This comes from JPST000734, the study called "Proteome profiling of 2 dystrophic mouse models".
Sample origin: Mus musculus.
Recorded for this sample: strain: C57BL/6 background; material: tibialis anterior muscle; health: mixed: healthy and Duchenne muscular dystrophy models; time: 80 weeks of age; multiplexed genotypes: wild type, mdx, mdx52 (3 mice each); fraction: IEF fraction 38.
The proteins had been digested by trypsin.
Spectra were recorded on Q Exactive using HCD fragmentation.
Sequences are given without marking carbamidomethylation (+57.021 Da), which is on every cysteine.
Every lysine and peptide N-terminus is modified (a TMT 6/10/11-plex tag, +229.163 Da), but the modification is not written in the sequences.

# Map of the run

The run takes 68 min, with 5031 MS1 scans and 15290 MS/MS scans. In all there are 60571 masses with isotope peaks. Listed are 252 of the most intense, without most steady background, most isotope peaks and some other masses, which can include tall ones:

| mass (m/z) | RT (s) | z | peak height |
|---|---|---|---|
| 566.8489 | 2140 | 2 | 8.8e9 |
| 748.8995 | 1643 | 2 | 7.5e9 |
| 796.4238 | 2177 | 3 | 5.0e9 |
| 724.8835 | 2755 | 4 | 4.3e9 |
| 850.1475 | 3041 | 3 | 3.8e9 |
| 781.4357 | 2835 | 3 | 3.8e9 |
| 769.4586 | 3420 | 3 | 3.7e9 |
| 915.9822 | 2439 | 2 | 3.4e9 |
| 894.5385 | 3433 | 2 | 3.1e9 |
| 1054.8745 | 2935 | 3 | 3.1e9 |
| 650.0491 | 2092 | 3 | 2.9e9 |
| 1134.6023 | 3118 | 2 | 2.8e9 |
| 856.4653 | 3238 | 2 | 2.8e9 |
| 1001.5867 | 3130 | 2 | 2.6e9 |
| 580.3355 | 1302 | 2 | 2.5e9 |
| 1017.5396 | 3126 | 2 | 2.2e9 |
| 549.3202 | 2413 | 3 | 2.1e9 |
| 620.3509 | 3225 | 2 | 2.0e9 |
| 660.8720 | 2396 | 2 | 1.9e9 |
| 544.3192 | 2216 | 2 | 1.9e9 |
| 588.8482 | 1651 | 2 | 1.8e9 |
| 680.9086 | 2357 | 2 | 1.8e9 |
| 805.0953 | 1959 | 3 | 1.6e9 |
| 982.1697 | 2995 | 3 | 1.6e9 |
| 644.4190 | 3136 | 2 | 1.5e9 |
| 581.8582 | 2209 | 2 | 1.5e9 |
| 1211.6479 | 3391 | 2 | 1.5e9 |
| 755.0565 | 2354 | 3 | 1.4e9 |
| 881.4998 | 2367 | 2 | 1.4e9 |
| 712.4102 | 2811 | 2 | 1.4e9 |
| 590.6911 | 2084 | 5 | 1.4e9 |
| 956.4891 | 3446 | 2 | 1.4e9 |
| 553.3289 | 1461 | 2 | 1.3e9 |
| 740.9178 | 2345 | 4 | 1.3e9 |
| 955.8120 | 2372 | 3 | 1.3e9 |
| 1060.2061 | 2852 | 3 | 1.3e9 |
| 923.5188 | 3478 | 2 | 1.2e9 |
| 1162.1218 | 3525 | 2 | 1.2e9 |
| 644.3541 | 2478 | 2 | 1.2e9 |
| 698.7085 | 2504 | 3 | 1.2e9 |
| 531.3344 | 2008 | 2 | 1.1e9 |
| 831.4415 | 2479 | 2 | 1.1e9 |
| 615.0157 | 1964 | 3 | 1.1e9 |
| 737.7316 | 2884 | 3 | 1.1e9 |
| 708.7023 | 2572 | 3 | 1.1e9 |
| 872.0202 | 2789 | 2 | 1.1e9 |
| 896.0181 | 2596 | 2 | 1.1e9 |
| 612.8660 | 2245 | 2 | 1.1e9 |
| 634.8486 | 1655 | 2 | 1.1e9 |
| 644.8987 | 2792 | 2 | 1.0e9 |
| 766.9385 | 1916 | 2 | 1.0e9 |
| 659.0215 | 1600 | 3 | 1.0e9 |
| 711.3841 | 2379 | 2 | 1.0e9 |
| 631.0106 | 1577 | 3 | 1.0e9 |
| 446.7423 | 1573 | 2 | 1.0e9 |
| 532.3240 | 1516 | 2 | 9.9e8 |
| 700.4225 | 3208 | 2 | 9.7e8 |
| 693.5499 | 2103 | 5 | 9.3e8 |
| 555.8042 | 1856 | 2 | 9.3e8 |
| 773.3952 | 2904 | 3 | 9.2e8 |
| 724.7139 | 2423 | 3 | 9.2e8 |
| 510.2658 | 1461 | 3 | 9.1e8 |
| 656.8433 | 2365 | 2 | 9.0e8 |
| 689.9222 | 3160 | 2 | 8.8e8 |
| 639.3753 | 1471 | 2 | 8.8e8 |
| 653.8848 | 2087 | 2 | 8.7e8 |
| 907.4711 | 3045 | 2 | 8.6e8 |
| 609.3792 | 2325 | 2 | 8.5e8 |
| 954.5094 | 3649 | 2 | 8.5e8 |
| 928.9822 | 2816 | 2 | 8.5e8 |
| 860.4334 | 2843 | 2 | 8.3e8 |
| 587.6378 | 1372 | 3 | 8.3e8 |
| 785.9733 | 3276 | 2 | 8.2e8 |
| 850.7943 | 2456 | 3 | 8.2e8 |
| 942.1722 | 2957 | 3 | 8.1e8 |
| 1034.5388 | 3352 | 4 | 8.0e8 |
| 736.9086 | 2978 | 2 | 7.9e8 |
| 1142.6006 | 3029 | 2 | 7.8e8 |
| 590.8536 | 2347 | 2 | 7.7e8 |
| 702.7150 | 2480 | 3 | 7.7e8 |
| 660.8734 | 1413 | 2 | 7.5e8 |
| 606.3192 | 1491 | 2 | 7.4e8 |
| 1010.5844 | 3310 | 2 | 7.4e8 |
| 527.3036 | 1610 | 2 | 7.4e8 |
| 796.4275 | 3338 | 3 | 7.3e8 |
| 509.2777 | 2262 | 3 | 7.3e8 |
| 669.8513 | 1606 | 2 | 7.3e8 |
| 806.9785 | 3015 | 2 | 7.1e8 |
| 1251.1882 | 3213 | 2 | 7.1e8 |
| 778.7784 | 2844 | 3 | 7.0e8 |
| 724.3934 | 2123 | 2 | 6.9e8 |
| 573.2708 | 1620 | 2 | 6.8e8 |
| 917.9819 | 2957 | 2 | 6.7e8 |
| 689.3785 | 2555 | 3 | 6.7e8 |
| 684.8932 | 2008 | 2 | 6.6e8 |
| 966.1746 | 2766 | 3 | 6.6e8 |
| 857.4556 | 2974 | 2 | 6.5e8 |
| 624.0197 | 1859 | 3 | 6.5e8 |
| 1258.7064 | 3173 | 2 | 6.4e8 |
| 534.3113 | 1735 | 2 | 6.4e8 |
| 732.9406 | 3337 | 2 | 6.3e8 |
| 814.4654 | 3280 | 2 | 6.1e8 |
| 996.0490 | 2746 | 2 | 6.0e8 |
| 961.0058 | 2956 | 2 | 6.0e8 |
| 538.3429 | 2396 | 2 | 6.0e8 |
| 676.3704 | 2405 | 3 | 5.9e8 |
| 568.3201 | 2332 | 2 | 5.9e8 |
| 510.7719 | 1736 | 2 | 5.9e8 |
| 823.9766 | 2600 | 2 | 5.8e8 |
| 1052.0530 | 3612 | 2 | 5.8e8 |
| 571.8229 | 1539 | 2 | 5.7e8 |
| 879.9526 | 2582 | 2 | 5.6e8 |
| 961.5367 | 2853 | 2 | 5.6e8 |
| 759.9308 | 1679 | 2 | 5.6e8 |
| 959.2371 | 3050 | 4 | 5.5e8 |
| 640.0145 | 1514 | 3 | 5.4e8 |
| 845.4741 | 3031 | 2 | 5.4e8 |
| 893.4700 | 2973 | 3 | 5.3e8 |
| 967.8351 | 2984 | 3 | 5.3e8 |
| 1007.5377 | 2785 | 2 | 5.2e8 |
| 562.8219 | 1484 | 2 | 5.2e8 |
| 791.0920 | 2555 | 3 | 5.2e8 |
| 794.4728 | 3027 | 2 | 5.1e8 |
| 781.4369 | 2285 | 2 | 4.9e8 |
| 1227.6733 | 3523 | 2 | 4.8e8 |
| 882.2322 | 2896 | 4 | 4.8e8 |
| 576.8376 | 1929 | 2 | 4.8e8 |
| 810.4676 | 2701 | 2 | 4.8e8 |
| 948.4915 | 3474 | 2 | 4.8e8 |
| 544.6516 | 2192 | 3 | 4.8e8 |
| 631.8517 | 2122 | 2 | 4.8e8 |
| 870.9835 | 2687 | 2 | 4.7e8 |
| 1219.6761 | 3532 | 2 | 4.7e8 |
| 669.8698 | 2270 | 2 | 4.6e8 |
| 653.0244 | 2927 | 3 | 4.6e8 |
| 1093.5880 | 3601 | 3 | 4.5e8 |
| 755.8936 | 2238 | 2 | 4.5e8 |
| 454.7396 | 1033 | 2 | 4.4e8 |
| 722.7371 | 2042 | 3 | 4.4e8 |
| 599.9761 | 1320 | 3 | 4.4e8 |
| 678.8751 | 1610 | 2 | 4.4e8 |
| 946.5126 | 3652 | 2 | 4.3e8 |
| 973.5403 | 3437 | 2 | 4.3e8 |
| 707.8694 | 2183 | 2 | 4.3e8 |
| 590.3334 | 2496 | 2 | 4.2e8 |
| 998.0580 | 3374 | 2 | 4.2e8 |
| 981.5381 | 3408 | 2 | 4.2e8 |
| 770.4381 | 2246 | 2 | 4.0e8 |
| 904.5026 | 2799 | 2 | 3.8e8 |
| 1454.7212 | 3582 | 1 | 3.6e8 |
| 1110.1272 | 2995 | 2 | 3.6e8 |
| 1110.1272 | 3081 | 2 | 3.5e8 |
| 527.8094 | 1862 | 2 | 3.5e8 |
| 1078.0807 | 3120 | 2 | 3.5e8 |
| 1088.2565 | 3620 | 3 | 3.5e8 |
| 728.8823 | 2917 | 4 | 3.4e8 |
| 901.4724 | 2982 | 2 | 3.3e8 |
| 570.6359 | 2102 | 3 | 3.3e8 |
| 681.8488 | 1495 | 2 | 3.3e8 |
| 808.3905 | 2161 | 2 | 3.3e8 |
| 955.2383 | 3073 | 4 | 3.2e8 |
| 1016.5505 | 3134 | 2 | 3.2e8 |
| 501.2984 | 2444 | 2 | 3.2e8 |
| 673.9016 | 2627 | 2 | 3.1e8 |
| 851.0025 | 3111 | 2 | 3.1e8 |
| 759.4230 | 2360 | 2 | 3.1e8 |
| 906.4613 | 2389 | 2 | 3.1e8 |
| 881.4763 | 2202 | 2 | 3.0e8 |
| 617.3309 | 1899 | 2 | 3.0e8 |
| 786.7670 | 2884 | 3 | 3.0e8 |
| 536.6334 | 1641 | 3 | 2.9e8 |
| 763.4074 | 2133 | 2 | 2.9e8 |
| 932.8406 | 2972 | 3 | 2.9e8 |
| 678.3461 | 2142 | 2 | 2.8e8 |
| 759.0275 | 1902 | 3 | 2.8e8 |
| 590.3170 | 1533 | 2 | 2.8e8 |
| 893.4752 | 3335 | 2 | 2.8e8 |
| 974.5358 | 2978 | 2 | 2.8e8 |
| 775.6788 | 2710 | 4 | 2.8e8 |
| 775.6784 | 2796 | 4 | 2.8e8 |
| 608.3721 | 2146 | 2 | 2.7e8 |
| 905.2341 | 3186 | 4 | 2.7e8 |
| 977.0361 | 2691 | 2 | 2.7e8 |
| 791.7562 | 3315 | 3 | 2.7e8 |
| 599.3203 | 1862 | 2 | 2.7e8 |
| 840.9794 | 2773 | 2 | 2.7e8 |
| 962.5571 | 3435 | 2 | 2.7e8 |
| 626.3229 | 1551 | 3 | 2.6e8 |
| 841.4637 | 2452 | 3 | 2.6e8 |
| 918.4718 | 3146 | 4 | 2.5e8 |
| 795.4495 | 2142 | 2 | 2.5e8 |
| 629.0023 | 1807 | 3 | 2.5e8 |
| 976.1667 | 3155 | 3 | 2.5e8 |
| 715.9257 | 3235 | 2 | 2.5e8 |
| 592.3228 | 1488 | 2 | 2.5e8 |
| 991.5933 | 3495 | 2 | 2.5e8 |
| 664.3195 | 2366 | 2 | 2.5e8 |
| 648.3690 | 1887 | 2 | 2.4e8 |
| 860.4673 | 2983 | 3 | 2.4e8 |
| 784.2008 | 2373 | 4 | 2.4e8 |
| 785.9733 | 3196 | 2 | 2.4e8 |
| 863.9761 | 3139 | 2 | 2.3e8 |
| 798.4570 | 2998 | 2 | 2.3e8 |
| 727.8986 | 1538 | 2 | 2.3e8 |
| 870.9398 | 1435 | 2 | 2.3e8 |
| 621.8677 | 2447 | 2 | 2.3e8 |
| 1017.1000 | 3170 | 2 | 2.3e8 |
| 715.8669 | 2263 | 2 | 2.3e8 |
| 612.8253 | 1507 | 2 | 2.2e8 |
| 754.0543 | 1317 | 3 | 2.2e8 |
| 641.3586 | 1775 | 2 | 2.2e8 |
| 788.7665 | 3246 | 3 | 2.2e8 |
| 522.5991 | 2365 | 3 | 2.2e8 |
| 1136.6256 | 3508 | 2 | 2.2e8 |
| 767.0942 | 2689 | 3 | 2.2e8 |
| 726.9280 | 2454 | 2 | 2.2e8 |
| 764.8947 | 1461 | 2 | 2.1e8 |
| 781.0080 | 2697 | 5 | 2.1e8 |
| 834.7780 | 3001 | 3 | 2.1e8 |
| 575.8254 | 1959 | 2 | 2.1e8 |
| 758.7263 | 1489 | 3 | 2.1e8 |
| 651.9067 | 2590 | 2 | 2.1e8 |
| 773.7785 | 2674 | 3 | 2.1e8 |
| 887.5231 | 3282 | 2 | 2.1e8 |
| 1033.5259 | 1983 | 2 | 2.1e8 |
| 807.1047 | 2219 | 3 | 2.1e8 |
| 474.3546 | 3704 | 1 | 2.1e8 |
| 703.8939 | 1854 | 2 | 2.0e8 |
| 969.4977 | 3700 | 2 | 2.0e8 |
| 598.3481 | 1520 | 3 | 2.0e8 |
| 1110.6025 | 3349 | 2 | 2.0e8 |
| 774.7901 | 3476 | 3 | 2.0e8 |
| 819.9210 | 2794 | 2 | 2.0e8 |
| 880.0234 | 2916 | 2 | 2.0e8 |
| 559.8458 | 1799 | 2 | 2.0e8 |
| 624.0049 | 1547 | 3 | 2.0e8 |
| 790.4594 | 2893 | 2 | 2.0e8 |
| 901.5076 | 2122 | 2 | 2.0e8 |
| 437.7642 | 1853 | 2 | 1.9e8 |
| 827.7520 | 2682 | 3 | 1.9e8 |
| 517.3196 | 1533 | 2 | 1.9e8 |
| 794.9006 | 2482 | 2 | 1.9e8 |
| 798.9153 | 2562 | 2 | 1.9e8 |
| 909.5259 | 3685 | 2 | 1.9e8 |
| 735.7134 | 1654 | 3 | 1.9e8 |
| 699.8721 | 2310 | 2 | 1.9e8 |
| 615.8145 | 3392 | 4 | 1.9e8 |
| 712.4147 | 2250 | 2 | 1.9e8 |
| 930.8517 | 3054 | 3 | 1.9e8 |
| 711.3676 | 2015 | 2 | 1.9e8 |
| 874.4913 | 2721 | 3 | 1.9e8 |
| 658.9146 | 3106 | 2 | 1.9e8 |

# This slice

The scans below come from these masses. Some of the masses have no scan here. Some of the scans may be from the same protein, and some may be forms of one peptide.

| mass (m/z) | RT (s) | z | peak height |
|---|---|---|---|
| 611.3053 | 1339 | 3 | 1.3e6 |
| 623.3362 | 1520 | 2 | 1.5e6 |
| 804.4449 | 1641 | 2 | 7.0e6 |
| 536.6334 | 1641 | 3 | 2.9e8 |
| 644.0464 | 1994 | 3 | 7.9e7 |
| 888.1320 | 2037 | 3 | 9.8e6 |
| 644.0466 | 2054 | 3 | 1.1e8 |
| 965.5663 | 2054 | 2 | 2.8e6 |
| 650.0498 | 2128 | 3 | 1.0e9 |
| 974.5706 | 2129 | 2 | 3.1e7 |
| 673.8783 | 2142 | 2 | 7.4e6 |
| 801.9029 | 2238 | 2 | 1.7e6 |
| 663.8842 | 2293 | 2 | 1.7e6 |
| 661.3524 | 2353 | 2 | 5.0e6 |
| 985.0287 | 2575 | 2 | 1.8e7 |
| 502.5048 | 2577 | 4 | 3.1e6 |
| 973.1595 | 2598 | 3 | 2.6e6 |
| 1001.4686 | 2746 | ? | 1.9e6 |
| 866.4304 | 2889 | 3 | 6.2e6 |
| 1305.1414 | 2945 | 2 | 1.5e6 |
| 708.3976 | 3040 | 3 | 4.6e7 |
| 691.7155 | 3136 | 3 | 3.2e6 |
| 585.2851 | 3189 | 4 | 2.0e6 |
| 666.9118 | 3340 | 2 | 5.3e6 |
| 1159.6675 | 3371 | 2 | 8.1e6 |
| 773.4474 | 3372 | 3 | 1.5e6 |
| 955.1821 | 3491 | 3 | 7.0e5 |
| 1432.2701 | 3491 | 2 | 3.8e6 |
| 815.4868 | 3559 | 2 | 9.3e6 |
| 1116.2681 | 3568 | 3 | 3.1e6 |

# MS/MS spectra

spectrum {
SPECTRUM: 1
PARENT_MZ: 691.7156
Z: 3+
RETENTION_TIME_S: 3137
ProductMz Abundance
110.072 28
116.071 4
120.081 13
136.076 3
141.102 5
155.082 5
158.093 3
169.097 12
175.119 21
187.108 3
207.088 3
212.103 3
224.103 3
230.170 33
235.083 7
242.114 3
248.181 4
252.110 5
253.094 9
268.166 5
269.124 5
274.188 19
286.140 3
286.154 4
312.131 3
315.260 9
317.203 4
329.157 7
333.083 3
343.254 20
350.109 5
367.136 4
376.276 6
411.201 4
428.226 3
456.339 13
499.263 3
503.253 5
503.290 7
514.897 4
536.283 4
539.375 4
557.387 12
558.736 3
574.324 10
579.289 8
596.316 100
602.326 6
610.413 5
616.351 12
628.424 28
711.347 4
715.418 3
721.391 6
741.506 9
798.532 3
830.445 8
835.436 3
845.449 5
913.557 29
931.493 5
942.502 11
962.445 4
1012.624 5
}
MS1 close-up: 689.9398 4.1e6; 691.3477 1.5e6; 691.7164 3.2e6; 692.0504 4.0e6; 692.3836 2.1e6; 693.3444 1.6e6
First choice: LITAIGDVVNHDPAVGD[Dehydrated]R
Chance of being right: 90%
Source protein: Glycogen phosphorylase, muscle form (Pygm, Q9WUB3)
Assignments: 596.316 [y6], 230.170 [cleaved tag], 913.557 [b7], 110.072 [H immonium], 628.424 [b4], 175.119 [y1], 343.254 [b1], 456.339 [b2], 557.387 [b3], 169.097 [internal PA], 315.260 [a1], 253.094 [internal HD], 741.506 [b5], 579.289 [y6-NH3], 329.157 [y3], 610.413 [b4-H2O], 1012.624 [b8], 141.102 [internal PA-CO], 268.166 [internal PAV], 252.110 [internal NH], 539.375 [b3-H2O], 962.445 [y9], 367.136 [internal NHD], 411.201 [y4-NH3], 711.347 [y7], 158.093 [y1-NH3], 428.226 [y4], 312.131 [y3-NH3], 286.140 [internal IGD], 798.532 [b6], 499.263 [y5]

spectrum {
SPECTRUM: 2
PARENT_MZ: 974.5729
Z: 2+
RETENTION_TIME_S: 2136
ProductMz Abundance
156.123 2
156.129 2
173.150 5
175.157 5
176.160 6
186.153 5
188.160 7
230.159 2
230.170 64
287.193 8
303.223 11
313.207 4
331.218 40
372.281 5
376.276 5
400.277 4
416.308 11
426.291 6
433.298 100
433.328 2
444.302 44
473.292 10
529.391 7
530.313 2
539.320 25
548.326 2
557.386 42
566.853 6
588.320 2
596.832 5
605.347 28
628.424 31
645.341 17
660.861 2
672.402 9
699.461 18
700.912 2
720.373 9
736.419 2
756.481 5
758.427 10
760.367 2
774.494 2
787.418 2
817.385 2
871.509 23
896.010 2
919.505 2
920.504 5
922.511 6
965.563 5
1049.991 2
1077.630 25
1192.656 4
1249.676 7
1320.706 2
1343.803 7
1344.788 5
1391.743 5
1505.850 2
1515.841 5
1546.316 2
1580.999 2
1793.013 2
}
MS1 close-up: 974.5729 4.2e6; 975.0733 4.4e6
First choice: TLLAAGDKDGDGK
Chance of being right: 99%
Source protein: Parvalbumin alpha (Pvalb, P32848)
Assignments: 433.298 [y2], 230.170 [cleaved tag], 444.302 [b2], 557.386 [b3], 331.218 [b1], 628.424 [b4], 605.347 [y4], 539.320 [y6++], 1077.630 [y6], 871.509 [b7], 699.461 [b5], 645.341 [internal GDKD], 303.223 [a1], 416.308 [a2], 758.427 [b11++], 473.292 [internal DK], 720.373 [y5], 672.402 [b9++], 529.391 [a3], 1343.803 [b9], 1249.676 [y8], 426.291 [b2-H2O], 1515.841 [b11], 756.481 [b6], 1391.743 [y10], 376.276 [y1], 596.832 [y7++], 965.563 [parent-H2O++], 1192.656 [y7], 1320.706 [y9], 548.326 [y3], 660.861 [y9++], 588.320 [y4-NH3], 530.313 [y3-H2O], 700.912 [b10++]

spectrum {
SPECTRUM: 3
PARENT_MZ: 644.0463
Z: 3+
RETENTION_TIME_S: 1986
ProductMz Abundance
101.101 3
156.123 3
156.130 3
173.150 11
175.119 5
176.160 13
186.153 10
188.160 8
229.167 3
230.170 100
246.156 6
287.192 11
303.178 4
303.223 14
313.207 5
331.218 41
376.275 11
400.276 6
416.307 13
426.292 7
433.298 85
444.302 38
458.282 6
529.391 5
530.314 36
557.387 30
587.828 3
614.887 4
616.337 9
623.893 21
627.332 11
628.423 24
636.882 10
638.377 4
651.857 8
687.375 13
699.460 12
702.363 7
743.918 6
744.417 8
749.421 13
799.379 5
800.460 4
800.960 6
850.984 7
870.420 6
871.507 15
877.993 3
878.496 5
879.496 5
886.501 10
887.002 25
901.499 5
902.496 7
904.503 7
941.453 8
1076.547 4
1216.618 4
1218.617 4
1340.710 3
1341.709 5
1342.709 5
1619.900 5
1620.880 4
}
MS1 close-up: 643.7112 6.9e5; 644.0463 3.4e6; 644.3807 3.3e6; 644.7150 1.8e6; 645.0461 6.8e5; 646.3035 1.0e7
Against scan 2, this peptide measures about 18.01 Da lighter. Recurring here: scan 2's b1, b2, b3, b4, b5, b7, y1 and y2. Moved by the same mass, divided by the ion's charge: scan 2's b11++ to 749.421, y5 to 702.363, y6++ to 530.314, y7++ to 587.828, y9++ to 651.857.
First choice: TLLAAGDKD[Dehydrated]GDGK
Chance of being right: 75%
Other possibilities: TLLAAGDKDGD[Dehydrated]GK (prob. 15%)
The fragments leave the site open.
Source protein: Parvalbumin alpha (Pvalb, P32848)
Assignments (first sequence): 230.170 [cleaved tag], 433.298 [y2], 331.218 [b1], 444.302 [b2], 530.314 [y6++], 557.387 [b3], 628.423 [b4], 871.507 [b7], 303.223 [a1], 749.421 [b11++], 687.375 [y10++], 416.307 [a2], 699.460 [b5], 627.332 [internal GDKD[Dehydrated]], 376.275 [y1], 616.337 [y8++], 651.857 [y9++], 744.417 [y11++ isotope], 702.363 [y5], 426.292 [b2-H2O], 800.960 [y12++ isotope], 743.918 [y11++], 529.391 [a3], 303.178 [y4++], 800.460 [y12++], 614.887 [b8++], 587.828 [y7++]

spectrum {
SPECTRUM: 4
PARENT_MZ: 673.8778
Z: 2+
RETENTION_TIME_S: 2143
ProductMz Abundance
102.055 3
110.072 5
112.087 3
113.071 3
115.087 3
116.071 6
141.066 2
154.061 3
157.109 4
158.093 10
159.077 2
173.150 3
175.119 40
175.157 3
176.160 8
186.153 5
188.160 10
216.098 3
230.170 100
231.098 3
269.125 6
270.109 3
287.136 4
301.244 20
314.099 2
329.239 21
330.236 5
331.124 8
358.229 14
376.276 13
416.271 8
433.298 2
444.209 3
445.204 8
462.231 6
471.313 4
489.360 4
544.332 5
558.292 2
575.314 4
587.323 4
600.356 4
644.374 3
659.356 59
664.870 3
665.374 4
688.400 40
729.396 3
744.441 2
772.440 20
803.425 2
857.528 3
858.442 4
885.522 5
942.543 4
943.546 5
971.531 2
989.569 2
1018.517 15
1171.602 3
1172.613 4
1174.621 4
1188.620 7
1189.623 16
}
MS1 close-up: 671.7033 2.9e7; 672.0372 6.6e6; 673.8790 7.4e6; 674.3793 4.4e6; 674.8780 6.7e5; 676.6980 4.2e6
First choice: VSQDLIGTER
Chance of being right: 99%
Source protein: Inhibitor of nuclear factor kappa-B kinase-interacting protein (Ikbip, Q9DBZ1)
Assignments: 230.170 [cleaved tag], 659.356 [b4], 175.119 [y1], 688.400 [y6], 329.239 [b1], 772.440 [b5], 301.244 [a1], 1018.517 [y9], 158.093 [y1-NH3], 331.124 [internal SQD], 416.271 [b2], 445.204 [y4-NH3], 462.231 [y4], 544.332 [b3], 885.522 [b6], 665.374 [parent-H2O++ isotope], 575.314 [y5], 157.109 [y1-H2O], 942.543 [b7], 287.136 [y2-NH3], 664.870 [parent-H2O++], 444.209 [internal SQDL], 216.098 [internal SQ], 102.055 [E immonium], 112.087 [R-NH3 immonium], 857.528 [a6], 231.098 [internal TE], 141.066 [internal GT-H2O], 803.425 [y7], 558.292 [y5-NH3], 159.077 [internal GT], 744.441 [a5]

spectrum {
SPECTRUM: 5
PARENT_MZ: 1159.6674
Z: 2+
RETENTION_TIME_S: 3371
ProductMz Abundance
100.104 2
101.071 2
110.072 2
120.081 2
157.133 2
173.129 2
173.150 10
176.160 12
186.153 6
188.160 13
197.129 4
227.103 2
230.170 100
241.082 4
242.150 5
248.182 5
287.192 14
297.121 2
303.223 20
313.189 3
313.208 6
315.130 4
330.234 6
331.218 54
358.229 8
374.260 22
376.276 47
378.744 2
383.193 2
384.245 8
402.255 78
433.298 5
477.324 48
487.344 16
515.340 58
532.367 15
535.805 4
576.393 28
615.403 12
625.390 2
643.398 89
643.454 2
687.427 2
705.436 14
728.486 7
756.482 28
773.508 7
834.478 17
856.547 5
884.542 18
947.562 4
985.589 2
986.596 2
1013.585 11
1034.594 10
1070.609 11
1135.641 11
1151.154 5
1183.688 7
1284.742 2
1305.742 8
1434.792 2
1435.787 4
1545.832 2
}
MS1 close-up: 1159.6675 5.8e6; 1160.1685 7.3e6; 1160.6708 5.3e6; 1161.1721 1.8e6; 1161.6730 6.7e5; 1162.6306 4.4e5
First choice: TALQLQEGLTSIEEVTK
Chance of being right: 99%
Source protein: Plectin (Plec, Q9QXS1)
Assignments: 230.170 [cleaved tag], 643.398 [b4], 402.255 [b2], 515.340 [b3], 331.218 [b1], 477.324 [y2], 376.276 [y1], 756.482 [b5], 576.393 [y3], 374.260 [a2], 303.223 [a1], 884.542 [b6], 834.478 [y5], 487.344 [a3], 705.436 [y4], 615.403 [a4], 1070.609 [b8], 1135.641 [y8], 1013.585 [b7], 1034.594 [y7], 384.245 [b2-H2O], 1305.742 [y10], 1183.688 [b9], 728.486 [a5], 242.150 [internal LQ], 856.547 [a6], 1151.154 [parent-NH3++], 947.562 [y6], 315.130 [internal QEG], 313.189 [internal ALQ], 101.071 [Q immonium], 1434.792 [y11], 1545.832 [y12-NH3], 1284.742 [b10], 625.390 [b4-H2O], 687.427 [y4-H2O], 297.121 [internal QEG-H2O], 985.589 [a7]

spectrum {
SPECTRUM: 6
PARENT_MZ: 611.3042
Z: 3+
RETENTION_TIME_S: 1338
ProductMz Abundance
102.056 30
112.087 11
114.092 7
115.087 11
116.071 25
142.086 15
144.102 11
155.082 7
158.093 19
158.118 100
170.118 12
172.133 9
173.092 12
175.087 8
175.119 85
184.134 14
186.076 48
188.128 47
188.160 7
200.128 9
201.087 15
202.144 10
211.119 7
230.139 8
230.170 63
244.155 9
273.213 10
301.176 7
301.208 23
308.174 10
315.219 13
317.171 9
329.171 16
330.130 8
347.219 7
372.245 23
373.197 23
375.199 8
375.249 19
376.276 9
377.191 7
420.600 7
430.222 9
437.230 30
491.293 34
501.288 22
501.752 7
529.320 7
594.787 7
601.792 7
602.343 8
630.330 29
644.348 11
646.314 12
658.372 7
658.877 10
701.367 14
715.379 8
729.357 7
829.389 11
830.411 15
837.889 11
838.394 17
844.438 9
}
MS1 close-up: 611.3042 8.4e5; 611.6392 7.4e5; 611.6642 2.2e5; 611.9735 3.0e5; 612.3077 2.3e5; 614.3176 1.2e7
First choice: AAEEAEEARE[Methyl]QAER
Chance of being right: 80%
Other possibilities: another sequence or form (prob. 20%)
Source protein: Plectin (Plec, Q9QXS1), if the peptide is right
Assignments: 175.119 [y1], 230.170 [cleaved tag], 102.056 [E immonium], 437.230 [y7++], 630.330 [b4], 301.208 [b1], 372.245 [b2], 501.288 [b3], 158.093 [y1-NH3], 830.411 [b6], 701.367 [b5], 646.314 [y5], 112.087 [R-NH3 immonium], 273.213 [a1], 330.130 [internal AEE], 375.199 [y3], 501.752 [y8++], 601.792 [y10++], 729.357 [b11++]

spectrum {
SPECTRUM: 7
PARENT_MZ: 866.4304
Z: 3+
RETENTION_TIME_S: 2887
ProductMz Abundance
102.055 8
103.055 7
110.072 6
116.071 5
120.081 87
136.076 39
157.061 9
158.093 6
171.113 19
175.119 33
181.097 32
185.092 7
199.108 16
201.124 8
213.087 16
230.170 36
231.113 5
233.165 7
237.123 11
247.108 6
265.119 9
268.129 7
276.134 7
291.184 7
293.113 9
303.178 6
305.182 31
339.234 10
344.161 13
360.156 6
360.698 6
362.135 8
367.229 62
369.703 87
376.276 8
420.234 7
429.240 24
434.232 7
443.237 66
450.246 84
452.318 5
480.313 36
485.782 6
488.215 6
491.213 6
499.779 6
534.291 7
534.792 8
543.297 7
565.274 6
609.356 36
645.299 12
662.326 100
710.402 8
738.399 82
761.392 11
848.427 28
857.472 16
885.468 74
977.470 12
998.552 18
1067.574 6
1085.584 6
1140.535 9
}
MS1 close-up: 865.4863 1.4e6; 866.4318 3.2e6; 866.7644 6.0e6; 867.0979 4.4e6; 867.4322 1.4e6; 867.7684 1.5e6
First choice: HIEEFISSSPTYESVPDFQR
Chance of being right: 99%
Source protein: AMP deaminase 1 (Ampd1, Q3V1D3)
Assignments: 662.326 [y5], 120.081 [F immonium], 369.703 [b4++], 450.246 [y3], 738.399 [b4], 885.468 [b5], 443.237 [b5++], 367.229 [b1], 136.076 [Y immonium], 230.170 [cleaved tag], 609.356 [b3], 480.313 [b2], 175.119 [y1], 181.097 [internal PT-H2O], 305.182 [b3++], 848.427 [y7], 171.113 [internal PT-CO], 998.552 [b6], 857.472 [a5], 213.087 [internal PD], 199.108 [internal PT], 645.299 [y5-NH3], 977.470 [y8], 237.123 [internal TY-CO], 761.392 [y6], 339.234 [a1], 293.113 [internal YE], 265.119 [internal TY], 1140.535 [y9], 102.055 [E immonium], 201.124 [internal IS], 534.792 [b7-H2O++ isotope], 710.402 [a4], 276.134 [internal FQ], 185.092 [internal SP], 534.291 [b7-H2O++], 434.232 [b5-H2O++], 543.297 [b7++], 158.093 [y1-NH3], 491.213 [internal PTYE], 303.178 [y2], 1067.574 [b7-H2O], 565.274 [y4], 247.108 [internal TY-H2O], 110.072 [H immonium], 488.215 [internal PDFQ], 1085.584 [b7], 499.779 [b6++], 360.698 [b4-H2O++], 360.156 [internal PDF], 452.318 [a2]

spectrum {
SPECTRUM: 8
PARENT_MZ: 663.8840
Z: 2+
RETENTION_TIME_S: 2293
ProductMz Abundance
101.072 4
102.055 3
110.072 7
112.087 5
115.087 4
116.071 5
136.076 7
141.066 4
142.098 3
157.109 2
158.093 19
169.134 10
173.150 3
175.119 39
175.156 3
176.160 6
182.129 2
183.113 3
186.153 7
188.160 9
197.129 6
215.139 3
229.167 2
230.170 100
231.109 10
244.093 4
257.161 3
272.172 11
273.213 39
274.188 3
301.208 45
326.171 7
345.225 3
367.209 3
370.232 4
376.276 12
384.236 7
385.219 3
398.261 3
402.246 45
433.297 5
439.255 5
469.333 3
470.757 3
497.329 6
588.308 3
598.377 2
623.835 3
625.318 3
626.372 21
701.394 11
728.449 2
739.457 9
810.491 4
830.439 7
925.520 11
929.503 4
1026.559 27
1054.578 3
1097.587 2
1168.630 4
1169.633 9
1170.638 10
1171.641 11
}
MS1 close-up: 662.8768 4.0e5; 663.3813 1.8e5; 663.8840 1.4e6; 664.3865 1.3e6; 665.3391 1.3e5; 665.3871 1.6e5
First choice: APVELADQVR
Chance of being right: 99%
Source protein: Limbin (Evc2, Q8K1G2)
Assignments: 230.170 [cleaved tag], 301.208 [b1], 402.246 [y3], 273.213 [a1], 175.119 [y1], 1026.559 [y9], 626.372 [b4], 158.093 [y1-NH3], 925.520 [b7], 701.394 [y6], 169.134 [internal PV-CO], 739.457 [b5], 326.171 [internal PVE], 830.439 [y7], 384.236 [y3-H2O], 197.129 [internal PV], 497.329 [b3], 112.087 [R-NH3 immonium], 439.255 [internal PVEL], 244.093 [internal DQ], 101.072 [Q immonium], 810.491 [b6], 929.503 [y8], 588.308 [y5], 398.261 [b2], 257.161 [y2-NH3], 625.318 [internal PVELAD], 469.333 [a3], 385.219 [y3-NH3], 274.188 [y2], 102.055 [E immonium], 598.377 [a4], 157.109 [y1-H2O]

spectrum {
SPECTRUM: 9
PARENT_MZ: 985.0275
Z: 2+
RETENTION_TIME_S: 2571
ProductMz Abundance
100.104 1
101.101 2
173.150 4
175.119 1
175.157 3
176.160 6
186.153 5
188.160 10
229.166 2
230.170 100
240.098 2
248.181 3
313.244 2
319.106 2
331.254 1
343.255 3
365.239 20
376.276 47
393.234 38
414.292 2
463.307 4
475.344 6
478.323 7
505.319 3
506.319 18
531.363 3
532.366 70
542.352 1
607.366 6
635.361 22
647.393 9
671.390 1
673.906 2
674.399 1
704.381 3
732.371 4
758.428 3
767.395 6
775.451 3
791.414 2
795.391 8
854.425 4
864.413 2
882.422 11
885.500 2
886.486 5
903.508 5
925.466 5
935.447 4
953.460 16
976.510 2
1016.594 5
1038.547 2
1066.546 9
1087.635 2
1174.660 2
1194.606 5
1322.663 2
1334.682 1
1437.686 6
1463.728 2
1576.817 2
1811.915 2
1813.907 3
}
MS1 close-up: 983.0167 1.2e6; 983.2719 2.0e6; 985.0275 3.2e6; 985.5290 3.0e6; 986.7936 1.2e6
First choice: YLECSALQQDGVK
Chance of being right: 99%
Source protein: Rho-related GTP-binding protein RhoG (Rhog, P84096)
Assignments: 230.170 [cleaved tag], 532.366 [y3], 376.276 [y1], 393.234 [b1], 635.361 [b3], 365.239 [a1], 506.319 [b2], 953.460 [b6], 882.422 [b5], 647.393 [y4], 1066.546 [b7], 795.391 [b4], 478.323 [a2], 1437.686 [b10], 607.366 [a3], 767.395 [a4], 475.344 [y2], 925.466 [a6], 886.486 [y6-NH3], 1016.594 [y7], 1194.606 [b8], 903.508 [y6], 732.371 [y11++], 935.447 [b6-H2O], 854.425 [a5], 775.451 [y5], 758.428 [y5-NH3], 1038.547 [a7], 885.500 [y6-H2O], 864.413 [b5-H2O], 1576.817 [y12], 976.510 [parent-NH3++], 1174.660 [y9], 1087.635 [y8], 319.106 [internal CSA], 1322.663 [b9], 1463.728 [y11], 1334.682 [y10]

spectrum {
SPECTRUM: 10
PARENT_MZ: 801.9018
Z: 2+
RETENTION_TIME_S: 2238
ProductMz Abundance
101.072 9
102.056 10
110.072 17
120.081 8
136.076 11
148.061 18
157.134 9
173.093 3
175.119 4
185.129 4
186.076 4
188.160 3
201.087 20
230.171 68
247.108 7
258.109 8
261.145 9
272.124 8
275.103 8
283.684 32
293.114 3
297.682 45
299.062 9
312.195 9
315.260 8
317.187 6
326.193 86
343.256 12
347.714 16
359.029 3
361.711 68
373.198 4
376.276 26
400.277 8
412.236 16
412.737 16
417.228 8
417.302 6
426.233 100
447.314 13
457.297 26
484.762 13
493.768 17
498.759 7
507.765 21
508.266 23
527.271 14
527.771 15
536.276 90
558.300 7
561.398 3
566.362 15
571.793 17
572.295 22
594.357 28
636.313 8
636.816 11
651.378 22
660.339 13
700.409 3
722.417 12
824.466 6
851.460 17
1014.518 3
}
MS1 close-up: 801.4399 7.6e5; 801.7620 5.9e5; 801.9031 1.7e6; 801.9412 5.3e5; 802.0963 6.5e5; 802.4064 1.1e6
First choice: IGGHGAEYGAEALE
Chance of being right: 99%
Source protein: Hemoglobin subunit alpha (Hba, P01942) (or a close relative)
Assignments: 426.233 [b7++], 536.276 [b9++], 230.171 [cleaved tag], 594.357 [b4], 457.297 [b3], 508.266 [b8++ isotope], 572.295 [b10++ isotope], 651.378 [b5], 507.765 [b8++], 201.087 [internal AE], 148.061 [y1], 571.793 [b10++], 110.072 [H immonium], 851.460 [b7], 566.362 [a4], 527.771 [b9-H2O++ isotope], 527.271 [b9-H2O++], 722.417 [b6], 343.256 [b1], 136.076 [Y immonium], 636.816 [b11++ isotope], 102.056 [E immonium], 157.134 [internal AL-CO], 261.145 [y2], 315.260 [a1], 417.228 [b7-H2O++], 272.124 [internal AEA], 275.103 [internal EY-H2O], 636.313 [b11++], 400.277 [b2], 258.109 [internal GAE], 498.759 [b8-H2O++], 185.129 [internal AL], 293.114 [internal EY], 1014.518 [b8], 173.093 [internal AE-CO]

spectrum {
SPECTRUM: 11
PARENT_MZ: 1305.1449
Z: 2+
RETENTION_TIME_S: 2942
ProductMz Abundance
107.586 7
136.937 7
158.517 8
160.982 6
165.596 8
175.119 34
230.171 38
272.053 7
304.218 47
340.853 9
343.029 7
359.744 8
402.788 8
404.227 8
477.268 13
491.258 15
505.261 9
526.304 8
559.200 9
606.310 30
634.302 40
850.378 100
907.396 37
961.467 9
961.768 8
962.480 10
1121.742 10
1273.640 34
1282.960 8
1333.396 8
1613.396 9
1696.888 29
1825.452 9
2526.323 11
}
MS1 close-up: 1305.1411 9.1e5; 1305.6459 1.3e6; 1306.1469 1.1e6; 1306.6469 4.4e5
First choice: GW[Dioxidation]ETDGPPAVLSIM[Oxidation]AQSTSTQR
Chance of being right: 35%
Other possibilities: another sequence or form (prob. 65%)
Source protein: E3 ubiquitin-protein ligase UBR4 (Ubr4, A2AN08), if the peptide is right
Assignments: 850.378 [b5], 634.302 [b3], 230.171 [cleaved tag], 907.396 [b6], 175.119 [y1], 606.310 [a3], 491.258 [y4], 477.268 [a2], 505.261 [b2], 961.467 [y9-CH4SO], 404.227 [y3]

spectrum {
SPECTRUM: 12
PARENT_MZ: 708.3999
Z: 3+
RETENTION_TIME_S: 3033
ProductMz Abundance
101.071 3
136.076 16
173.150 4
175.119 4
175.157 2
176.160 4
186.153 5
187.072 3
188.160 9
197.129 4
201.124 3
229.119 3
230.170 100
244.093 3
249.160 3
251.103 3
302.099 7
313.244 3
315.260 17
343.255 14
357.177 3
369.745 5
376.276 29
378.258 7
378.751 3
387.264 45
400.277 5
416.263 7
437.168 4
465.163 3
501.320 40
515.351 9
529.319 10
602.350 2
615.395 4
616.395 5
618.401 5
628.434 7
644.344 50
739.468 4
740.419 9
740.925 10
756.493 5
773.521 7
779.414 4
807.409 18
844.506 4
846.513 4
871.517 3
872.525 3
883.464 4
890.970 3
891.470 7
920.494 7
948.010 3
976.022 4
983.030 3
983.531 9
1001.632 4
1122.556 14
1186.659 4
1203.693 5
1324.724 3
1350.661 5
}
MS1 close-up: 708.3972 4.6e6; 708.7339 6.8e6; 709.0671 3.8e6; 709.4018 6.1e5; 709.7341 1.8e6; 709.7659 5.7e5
First choice: IGEDYISDLDQLRK
Chance of being right: 99%
Source protein: Glycogen phosphorylase, muscle form (Pygm, Q9WUB3)
Assignments: 230.170 [cleaved tag], 644.344 [b4], 387.264 [y4++], 501.320 [y6++], 376.276 [y1], 807.409 [b5], 315.260 [a1], 136.076 [Y immonium], 343.255 [b1], 1122.556 [b8], 529.319 [b3], 740.925 [y10++ isotope], 740.419 [y10++], 515.351 [y2-NH3], 302.099 [internal GED], 628.434 [y3-NH3], 773.521 [y4], 920.494 [b6], 891.470 [y13++ isotope], 1203.693 [y8], 400.277 [b2], 756.493 [y4-NH3], 1350.661 [b10], 1001.632 [y6], 779.414 [a5], 1186.659 [y8-NH3], 890.970 [y13++], 244.093 [internal DQ], 872.525 [y5-NH3 isotope], 871.517 [y5-NH3], 378.751 [y4-NH3++], 187.072 [internal GE], 229.119 [internal DL], 101.071 [Q immonium], 201.124 [internal IS], 357.177 [internal LDQ], 465.163 [internal GEDY], 602.350 [y8++]

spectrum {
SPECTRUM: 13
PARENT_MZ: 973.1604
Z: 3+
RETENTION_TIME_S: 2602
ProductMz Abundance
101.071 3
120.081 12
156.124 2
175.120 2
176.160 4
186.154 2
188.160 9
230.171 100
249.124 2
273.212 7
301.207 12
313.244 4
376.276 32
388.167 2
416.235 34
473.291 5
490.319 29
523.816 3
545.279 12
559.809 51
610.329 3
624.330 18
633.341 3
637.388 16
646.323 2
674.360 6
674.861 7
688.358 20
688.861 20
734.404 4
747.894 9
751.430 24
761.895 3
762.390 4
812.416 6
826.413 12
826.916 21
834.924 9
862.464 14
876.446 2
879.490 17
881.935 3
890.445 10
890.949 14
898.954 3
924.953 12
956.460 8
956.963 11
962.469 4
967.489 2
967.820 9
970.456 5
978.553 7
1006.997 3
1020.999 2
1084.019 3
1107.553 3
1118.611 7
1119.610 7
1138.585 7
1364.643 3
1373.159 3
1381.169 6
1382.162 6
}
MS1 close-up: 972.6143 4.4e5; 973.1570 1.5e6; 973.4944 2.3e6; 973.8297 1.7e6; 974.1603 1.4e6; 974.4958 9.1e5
First choice: ADETKDEQFEQCVQNFNK
Chance of being right: 99%
Source protein: Myc box-dependent-interacting protein 1 (Bin1, O08539)
Assignments: 230.171 [cleaved tag], 559.809 [b6++], 416.235 [b2], 376.276 [y1], 490.319 [y2], 751.430 [y4], 826.916 [b10++ isotope], 688.861 [b8++ isotope], 688.358 [b8++], 624.330 [b7++], 879.490 [y5], 637.388 [y3], 862.464 [y5-NH3], 890.949 [b11++ isotope], 120.081 [F immonium], 545.279 [b3], 301.207 [b1], 826.413 [b10++], 890.445 [b11++], 273.212 [a1], 1138.585 [y7], 1119.610 [b6 isotope], 978.553 [y6], 1118.611 [b6], 970.456 [b12++], 473.291 [y2-NH3], 762.390 [b9++ isotope], 734.404 [y4-NH3], 1084.019 [b14++], 761.895 [b9++], 881.935 [b11-NH3++], 101.071 [Q immonium], 388.167 [internal QCV], 646.323 [b4], 967.489 [parent-NH3+++]

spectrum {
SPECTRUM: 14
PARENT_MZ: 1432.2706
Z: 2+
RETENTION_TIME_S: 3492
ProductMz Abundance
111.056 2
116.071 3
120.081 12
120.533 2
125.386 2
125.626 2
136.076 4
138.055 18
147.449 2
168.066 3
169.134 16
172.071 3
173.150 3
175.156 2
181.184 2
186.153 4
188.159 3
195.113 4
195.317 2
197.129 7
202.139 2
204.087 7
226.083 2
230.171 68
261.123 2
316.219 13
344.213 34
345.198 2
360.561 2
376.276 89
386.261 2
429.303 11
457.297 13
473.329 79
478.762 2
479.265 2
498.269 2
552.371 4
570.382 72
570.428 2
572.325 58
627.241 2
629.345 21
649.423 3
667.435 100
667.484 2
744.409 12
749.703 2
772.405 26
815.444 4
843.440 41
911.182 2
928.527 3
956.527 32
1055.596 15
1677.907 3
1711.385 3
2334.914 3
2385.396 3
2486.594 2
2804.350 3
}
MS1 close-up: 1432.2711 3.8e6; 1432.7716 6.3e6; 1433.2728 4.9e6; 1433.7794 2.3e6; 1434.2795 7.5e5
First choice: NIDGE[Methyl]ALVGNESFYPVFTPPPK
Chance of being right: 90%
Source protein: AMP deaminase 1 (Ampd1, Q3V1D3)
Assignments: 667.435 [y4], 376.276 [y1], 473.329 [y2], 570.382 [y3], 230.171 [cleaved tag], 572.325 [b3], 843.440 [b6], 344.213 [b1], 956.527 [b7], 772.405 [b5], 629.345 [b4], 169.134 [internal PV-CO], 1055.596 [b8], 316.219 [a1], 457.297 [b2], 120.081 [F immonium], 744.409 [a5], 429.303 [a2], 197.129 [internal PV], 195.113 [internal PP], 815.444 [a6], 136.076 [Y immonium], 552.371 [y3-H2O], 649.423 [y4-H2O], 172.071 [internal GN], 928.527 [a7], 261.123 [internal YP]

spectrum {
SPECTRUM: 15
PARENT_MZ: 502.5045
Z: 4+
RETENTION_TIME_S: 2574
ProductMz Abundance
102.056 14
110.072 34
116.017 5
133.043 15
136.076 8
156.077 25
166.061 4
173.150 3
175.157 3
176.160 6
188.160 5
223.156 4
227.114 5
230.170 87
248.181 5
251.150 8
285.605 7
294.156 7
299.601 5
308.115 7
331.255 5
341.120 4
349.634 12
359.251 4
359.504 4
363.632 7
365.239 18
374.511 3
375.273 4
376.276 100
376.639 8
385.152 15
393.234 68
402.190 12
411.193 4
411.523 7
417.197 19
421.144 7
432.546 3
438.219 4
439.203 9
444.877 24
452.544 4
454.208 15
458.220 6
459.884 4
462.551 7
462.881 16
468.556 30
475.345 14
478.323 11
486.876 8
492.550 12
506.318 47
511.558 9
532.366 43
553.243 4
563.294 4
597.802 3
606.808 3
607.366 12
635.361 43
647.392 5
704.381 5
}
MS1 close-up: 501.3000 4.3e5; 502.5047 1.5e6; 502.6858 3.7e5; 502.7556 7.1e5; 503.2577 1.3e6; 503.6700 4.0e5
Against scan 9, the neutral mass is about 37.95 Da heavier. Shared peaks include that scan's b1, b2, b3, y1, y2 and y3.
First choice: YLECSALQQDGVK plus a calcium ion in place of two protons (+37.947 Da), site not determined
Chance of being right: 90%
Source protein: Rho-related GTP-binding protein RhoG (Rhog, P84096)
Assignments: 376.276 [y1], 230.170 [cleaved tag], 393.234 [b1], 506.318 [b2], 532.366 [y3], 635.361 [b3], 365.239 [a1], 133.043 [C(cam) immonium], 475.345 [y2], 102.056 [E immonium], 607.366 [a3], 478.323 [a2], 136.076 [Y immonium], 563.294 [y8++], 359.251 [y1-NH3], 606.808 [y9++], 597.802 [y9-H2O++]

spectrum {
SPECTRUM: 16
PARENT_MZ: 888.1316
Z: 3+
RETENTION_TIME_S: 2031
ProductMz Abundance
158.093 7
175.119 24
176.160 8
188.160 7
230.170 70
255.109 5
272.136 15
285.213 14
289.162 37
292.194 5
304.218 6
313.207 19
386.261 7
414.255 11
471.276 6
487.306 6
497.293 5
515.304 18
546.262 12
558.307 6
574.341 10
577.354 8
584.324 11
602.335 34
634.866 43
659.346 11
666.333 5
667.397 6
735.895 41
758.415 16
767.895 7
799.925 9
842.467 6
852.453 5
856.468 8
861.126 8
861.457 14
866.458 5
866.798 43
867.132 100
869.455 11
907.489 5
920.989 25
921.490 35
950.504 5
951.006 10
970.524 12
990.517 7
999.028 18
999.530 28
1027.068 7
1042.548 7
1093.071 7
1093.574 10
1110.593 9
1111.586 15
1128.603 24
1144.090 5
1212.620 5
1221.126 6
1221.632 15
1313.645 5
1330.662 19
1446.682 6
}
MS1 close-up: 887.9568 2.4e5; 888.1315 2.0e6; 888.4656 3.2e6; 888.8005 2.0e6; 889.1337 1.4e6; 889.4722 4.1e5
First choice: M[Oxidation]TTSPPKDSDQLEVIQENR
Chance of being right: 99%
Source protein: E3 ubiquitin-protein ligase UBR4 (Ubr4, A2AN08)
Assignments: 867.132 [parent-CH4SO+++ isotope], 230.170 [cleaved tag], 866.798 [parent-CH4SO+++], 289.162 [y2], 602.335 [b4-CH4SO], 999.530 [y15++ isotope], 175.119 [y1], 1128.603 [y9], 1330.662 [y11], 999.028 [y15++], 515.304 [b3-CH4SO], 758.415 [y6], 272.136 [y2-NH3], 546.262 [y4], 414.255 [b2-CH4SO], 659.346 [y5], 869.455 [y7-H2O], 951.006 [y14++ isotope], 1093.574 [y17++ isotope], 1110.593 [y9-H2O], 1042.548 [y16++], 990.517 [y15-NH3++], 1093.071 [y17++], 767.895 [b10++], 158.093 [y1-NH3], 667.397 [internal PPKD], 666.333 [b4], 950.504 [y14++], 1313.645 [y11-NH3]

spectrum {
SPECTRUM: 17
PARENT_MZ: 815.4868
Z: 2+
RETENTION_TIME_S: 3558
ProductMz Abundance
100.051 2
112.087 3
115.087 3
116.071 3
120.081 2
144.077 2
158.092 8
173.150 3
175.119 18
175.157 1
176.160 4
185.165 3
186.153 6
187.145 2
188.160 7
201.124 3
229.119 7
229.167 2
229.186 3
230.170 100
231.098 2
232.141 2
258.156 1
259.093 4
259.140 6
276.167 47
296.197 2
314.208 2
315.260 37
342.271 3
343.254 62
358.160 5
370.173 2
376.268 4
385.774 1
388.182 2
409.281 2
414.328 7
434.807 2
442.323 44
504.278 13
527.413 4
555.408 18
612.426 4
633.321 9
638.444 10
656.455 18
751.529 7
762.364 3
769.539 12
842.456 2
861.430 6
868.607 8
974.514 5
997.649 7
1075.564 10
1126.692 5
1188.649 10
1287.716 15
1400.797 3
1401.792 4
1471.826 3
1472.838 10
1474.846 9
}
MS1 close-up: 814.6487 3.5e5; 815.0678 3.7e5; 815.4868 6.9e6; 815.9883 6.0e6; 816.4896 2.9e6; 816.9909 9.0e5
First choice: IVITIVEEVETR
Chance of being right: 99%
Source protein: Plectin (Plec, Q9QXS1)
Assignments: 230.170 [cleaved tag], 343.254 [b1], 276.167 [y2], 442.323 [b2], 315.260 [a1], 656.455 [b4], 175.119 [y1], 555.408 [b3], 1287.716 [y11], 504.278 [y4], 769.539 [b5], 638.444 [b4-H2O], 1188.649 [y10], 1075.564 [y9], 633.321 [y5], 868.607 [b6], 158.092 [y1-NH3], 751.529 [b5-H2O], 229.119 [internal VE], 414.328 [a2], 997.649 [b7], 861.430 [y7], 259.140 [y2-NH3], 974.514 [y8], 1126.692 [b8], 358.160 [internal VEE], 259.093 [internal EE], 527.413 [a3], 112.087 [R-NH3 immonium], 762.364 [y6], 201.124 [internal VE-CO], 296.197 [internal VIT-H2O], 314.208 [internal VIT], 231.098 [internal ET], 388.182 [y3-NH3], 258.156 [y2-H2O]

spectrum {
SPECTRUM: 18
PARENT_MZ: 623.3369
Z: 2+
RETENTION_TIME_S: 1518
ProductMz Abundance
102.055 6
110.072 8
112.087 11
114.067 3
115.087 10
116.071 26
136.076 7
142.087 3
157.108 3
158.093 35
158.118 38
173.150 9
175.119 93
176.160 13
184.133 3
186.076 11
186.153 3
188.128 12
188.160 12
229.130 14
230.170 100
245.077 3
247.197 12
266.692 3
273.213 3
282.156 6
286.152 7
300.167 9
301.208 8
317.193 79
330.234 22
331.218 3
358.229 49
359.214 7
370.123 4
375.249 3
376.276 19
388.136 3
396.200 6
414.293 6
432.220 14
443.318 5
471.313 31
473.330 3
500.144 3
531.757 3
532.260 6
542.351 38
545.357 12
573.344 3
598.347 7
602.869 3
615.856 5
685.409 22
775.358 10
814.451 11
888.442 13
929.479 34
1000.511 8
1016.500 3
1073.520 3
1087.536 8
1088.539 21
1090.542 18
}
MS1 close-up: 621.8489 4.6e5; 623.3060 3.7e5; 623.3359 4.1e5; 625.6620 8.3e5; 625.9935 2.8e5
First choice: QLAE[Methyl]EDAAR
Chance of being right: 90%
Source protein: Plectin (Plec, Q9QXS1)
Assignments: 230.170 [cleaved tag], 175.119 [y1], 317.193 [y3], 358.229 [b1], 542.351 [b3], 158.093 [y1-NH3], 929.479 [b6], 471.313 [b2], 685.409 [b4], 330.234 [a1], 432.220 [y4], 229.130 [y2-NH3], 888.442 [y8], 112.087 [R-NH3 immonium], 814.451 [b5], 775.358 [y7], 300.167 [y3-NH3], 1000.511 [b7], 102.055 [E immonium], 443.318 [a2], 370.123 [internal E[Methyl]ED-H2O], 245.077 [internal ED], 388.136 [internal E[Methyl]ED], 157.108 [y1-H2O]

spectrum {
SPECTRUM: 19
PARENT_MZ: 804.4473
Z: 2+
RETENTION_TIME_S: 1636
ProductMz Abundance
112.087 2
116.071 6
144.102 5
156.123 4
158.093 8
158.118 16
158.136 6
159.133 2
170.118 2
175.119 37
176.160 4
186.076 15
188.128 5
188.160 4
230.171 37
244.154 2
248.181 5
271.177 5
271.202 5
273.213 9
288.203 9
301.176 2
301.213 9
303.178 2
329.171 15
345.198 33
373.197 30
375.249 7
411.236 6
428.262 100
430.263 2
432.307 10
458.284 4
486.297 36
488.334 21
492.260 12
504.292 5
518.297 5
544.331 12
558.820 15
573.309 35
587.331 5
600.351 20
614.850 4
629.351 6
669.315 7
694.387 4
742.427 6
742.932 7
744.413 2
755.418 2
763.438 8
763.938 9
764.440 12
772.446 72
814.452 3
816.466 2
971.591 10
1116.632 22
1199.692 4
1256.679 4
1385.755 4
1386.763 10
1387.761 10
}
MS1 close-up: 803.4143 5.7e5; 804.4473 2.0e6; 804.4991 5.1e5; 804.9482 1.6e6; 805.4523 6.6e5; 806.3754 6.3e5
First choice: DLDKADGM[Oxidation]IR
Chance of being right: 99%
Source protein: Plectin (Plec, Q9QXS1)
Assignments: 428.262 [y4-CH4SO], 772.446 [parent-CH4SO++], 230.171 [cleaved tag], 175.119 [y1], 486.297 [y7-CH4SO++], 573.309 [b3], 345.198 [b1], 1116.632 [b6], 558.820 [b6++], 544.331 [internal DKA], 492.260 [y4], 971.591 [y7-CH4SO], 288.203 [y2], 158.093 [y1-NH3], 271.177 [y2-NH3], 518.297 [y7++], 587.331 [b7++], 458.284 [b2], 1199.692 [y9-CH4SO], 112.087 [R-NH3 immonium]

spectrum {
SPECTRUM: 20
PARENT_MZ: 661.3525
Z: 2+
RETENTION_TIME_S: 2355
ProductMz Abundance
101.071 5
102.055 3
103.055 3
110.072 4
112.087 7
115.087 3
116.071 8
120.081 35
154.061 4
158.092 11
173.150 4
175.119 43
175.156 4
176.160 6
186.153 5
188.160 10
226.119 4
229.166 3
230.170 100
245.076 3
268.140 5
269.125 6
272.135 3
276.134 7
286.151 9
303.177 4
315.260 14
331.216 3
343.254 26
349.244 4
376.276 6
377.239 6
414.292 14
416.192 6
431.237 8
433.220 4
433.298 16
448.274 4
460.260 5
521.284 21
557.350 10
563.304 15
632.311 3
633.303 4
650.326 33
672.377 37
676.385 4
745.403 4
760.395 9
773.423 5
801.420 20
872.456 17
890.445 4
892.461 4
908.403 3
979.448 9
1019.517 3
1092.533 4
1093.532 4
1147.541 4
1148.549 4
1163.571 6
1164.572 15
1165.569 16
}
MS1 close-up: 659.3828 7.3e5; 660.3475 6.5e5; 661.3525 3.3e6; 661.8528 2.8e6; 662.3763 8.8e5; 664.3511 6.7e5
First choice: LAE[Methyl]DEAFQR
Chance of being right: 90%
Source protein: Plectin (Plec, Q9QXS1)
Assignments: 230.170 [cleaved tag], 175.119 [y1], 672.377 [b4], 120.081 [F immonium], 650.326 [y5], 343.254 [b1], 521.284 [y4], 801.420 [b5], 872.456 [b6], 315.260 [a1], 414.292 [b2], 158.092 [y1-NH3], 557.350 [b3], 979.448 [y8], 286.151 [y2-NH3], 112.087 [R-NH3 immonium], 276.134 [internal FQ], 773.423 [a5], 101.071 [Q immonium], 433.220 [y3-NH3], 303.177 [y2], 633.303 [y5-NH3], 908.403 [y7], 102.055 [E immonium], 1019.517 [b7], 632.311 [y5-H2O], 245.076 [internal DE]

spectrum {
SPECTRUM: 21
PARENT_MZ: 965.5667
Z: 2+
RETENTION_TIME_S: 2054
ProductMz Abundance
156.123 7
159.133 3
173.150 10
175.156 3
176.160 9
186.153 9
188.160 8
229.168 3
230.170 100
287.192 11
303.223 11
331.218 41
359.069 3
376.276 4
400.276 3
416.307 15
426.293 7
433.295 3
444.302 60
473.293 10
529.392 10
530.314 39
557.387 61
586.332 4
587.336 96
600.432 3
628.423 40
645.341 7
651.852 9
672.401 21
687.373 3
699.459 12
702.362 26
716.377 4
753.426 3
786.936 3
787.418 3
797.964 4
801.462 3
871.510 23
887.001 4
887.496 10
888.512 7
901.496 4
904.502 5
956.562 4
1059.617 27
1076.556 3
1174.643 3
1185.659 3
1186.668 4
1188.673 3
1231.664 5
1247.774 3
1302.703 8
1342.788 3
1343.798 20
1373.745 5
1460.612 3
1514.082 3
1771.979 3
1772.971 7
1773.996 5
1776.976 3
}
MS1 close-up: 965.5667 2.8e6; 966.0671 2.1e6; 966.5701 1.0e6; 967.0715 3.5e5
Against scan 2, this peptide measures about 18.01 Da lighter. Recurring here: that scan's b3, b4, b5, b7, b9, b9++, y1 and y2. Moved by the same mass: that scan's y3 to 530.314, y4 to 587.336, y5 to 702.362, y6 to 1059.617, y7 to 1174.643.
First choice: TLLAAGDKDGD[Dehydrated]GK
Chance of being right: 85%
Other possibilities: another sequence or form (prob. 15%)
Source protein: Parvalbumin alpha (Pvalb, P32848)
Assignments: 230.170 [cleaved tag], 587.336 [y4], 557.387 [b3], 444.302 [b2], 331.218 [b1], 628.423 [b4], 530.314 [y3], 1059.617 [y6], 702.362 [y5], 871.510 [b7], 672.401 [b9++], 1343.798 [b9], 416.307 [a2], 699.459 [b5], 303.223 [a1], 529.392 [a3], 473.293 [internal DK], 651.852 [y9++], 1302.703 [y9], 426.293 [b2-H2O], 645.341 [internal GDKD], 1373.745 [y10], 1231.664 [y8], 956.562 [parent-H2O++], 376.276 [y1], 600.432 [a4], 687.373 [y10++], 1174.643 [y7], 433.295 [y2]

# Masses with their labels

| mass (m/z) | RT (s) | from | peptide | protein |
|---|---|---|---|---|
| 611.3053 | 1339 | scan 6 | AAEEAEEARE[Methyl]QAER (uncertain) | Plec, if the peptide is right |
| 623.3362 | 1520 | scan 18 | QLAE[Methyl]EDAAR | Plec |
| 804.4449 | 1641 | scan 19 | DLDKADGM[Oxidation]IR | Plec |
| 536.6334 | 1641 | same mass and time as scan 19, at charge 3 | DLDKADGM[Oxidation]IR | Plec |
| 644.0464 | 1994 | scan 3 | TLLAAGDKD[Dehydrated]GDGK (site uncertain) | Pvalb |
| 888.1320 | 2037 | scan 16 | M[Oxidation]TTSPPKDSDQLEVIQENR | Ubr4 |
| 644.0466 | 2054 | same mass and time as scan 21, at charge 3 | TLLAAGDKDGD[Dehydrated]GK | Pvalb |
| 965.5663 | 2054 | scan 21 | TLLAAGDKDGD[Dehydrated]GK | Pvalb |
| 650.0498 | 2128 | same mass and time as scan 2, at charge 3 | TLLAAGDKDGDGK | Pvalb |
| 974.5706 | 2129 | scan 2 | TLLAAGDKDGDGK | Pvalb |
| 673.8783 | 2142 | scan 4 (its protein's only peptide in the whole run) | VSQDLIGTER | Ikbip (rests on one peptide) |
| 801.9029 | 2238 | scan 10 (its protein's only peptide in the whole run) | IGGHGAEYGAEALE | Hba (or a close relative) (rests on one peptide) |
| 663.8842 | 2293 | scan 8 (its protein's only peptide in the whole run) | APVELADQVR | Evc2 (rests on one peptide) |
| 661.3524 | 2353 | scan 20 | LAE[Methyl]DEAFQR | Plec |
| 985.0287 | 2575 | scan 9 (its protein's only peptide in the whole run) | YLECSALQQDGVK | Rhog (rests on one peptide) |
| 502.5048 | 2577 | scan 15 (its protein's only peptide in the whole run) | YLECSALQQDGVK, carrying a calcium ion in place of two protons (+37.947 Da) at an undetermined site | Rhog (rests on one peptide) |
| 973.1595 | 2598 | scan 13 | ADETKDEQFEQCVQNFNK | Bin1 |
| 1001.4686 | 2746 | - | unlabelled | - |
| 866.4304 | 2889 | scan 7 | HIEEFISSSPTYESVPDFQR | Ampd1 |
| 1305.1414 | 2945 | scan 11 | GW[Dioxidation]ETDGPPAVLSIM[Oxidation]AQSTSTQR (only a guess) | Ubr4, if the peptide is right |
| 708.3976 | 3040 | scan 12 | IGEDYISDLDQLRK | Pygm |
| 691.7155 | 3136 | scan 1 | LITAIGDVVNHDPAVGD[Dehydrated]R | Pygm |
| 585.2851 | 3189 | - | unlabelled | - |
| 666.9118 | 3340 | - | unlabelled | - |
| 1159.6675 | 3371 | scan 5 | TALQLQEGLTSIEEVTK | Plec |
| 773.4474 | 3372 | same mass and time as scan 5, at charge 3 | TALQLQEGLTSIEEVTK | Plec |
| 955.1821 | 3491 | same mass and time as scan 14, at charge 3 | NIDGE[Methyl]ALVGNESFYPVFTPPPK | Ampd1 |
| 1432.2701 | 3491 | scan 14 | NIDGE[Methyl]ALVGNESFYPVFTPPPK | Ampd1 |
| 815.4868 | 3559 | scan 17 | IVITIVEEVETR | Plec |
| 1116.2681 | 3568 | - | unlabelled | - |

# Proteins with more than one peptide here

- Scans 1 and 12: 2 peptides of Glycogen phosphorylase, muscle form (Pygm, Q9WUB3). These scans cover residues 508-521 and 623-640 of its 842 residues.
- Scans 5, 17, 18, 19 and 20: 5 peptides of Plectin (Plec, Q9QXS1). These scans cover residues 589-598, 1963-1971, 2014-2022, 3431-3442 and 4051-4067 of its 4691 residues. Scan 6 may belong here too.
- Scans 7 and 14: 2 peptides of AMP deaminase 1 (Ampd1, Q3V1D3). These scans cover residues 96-115 and 166-187 of its 745 residues.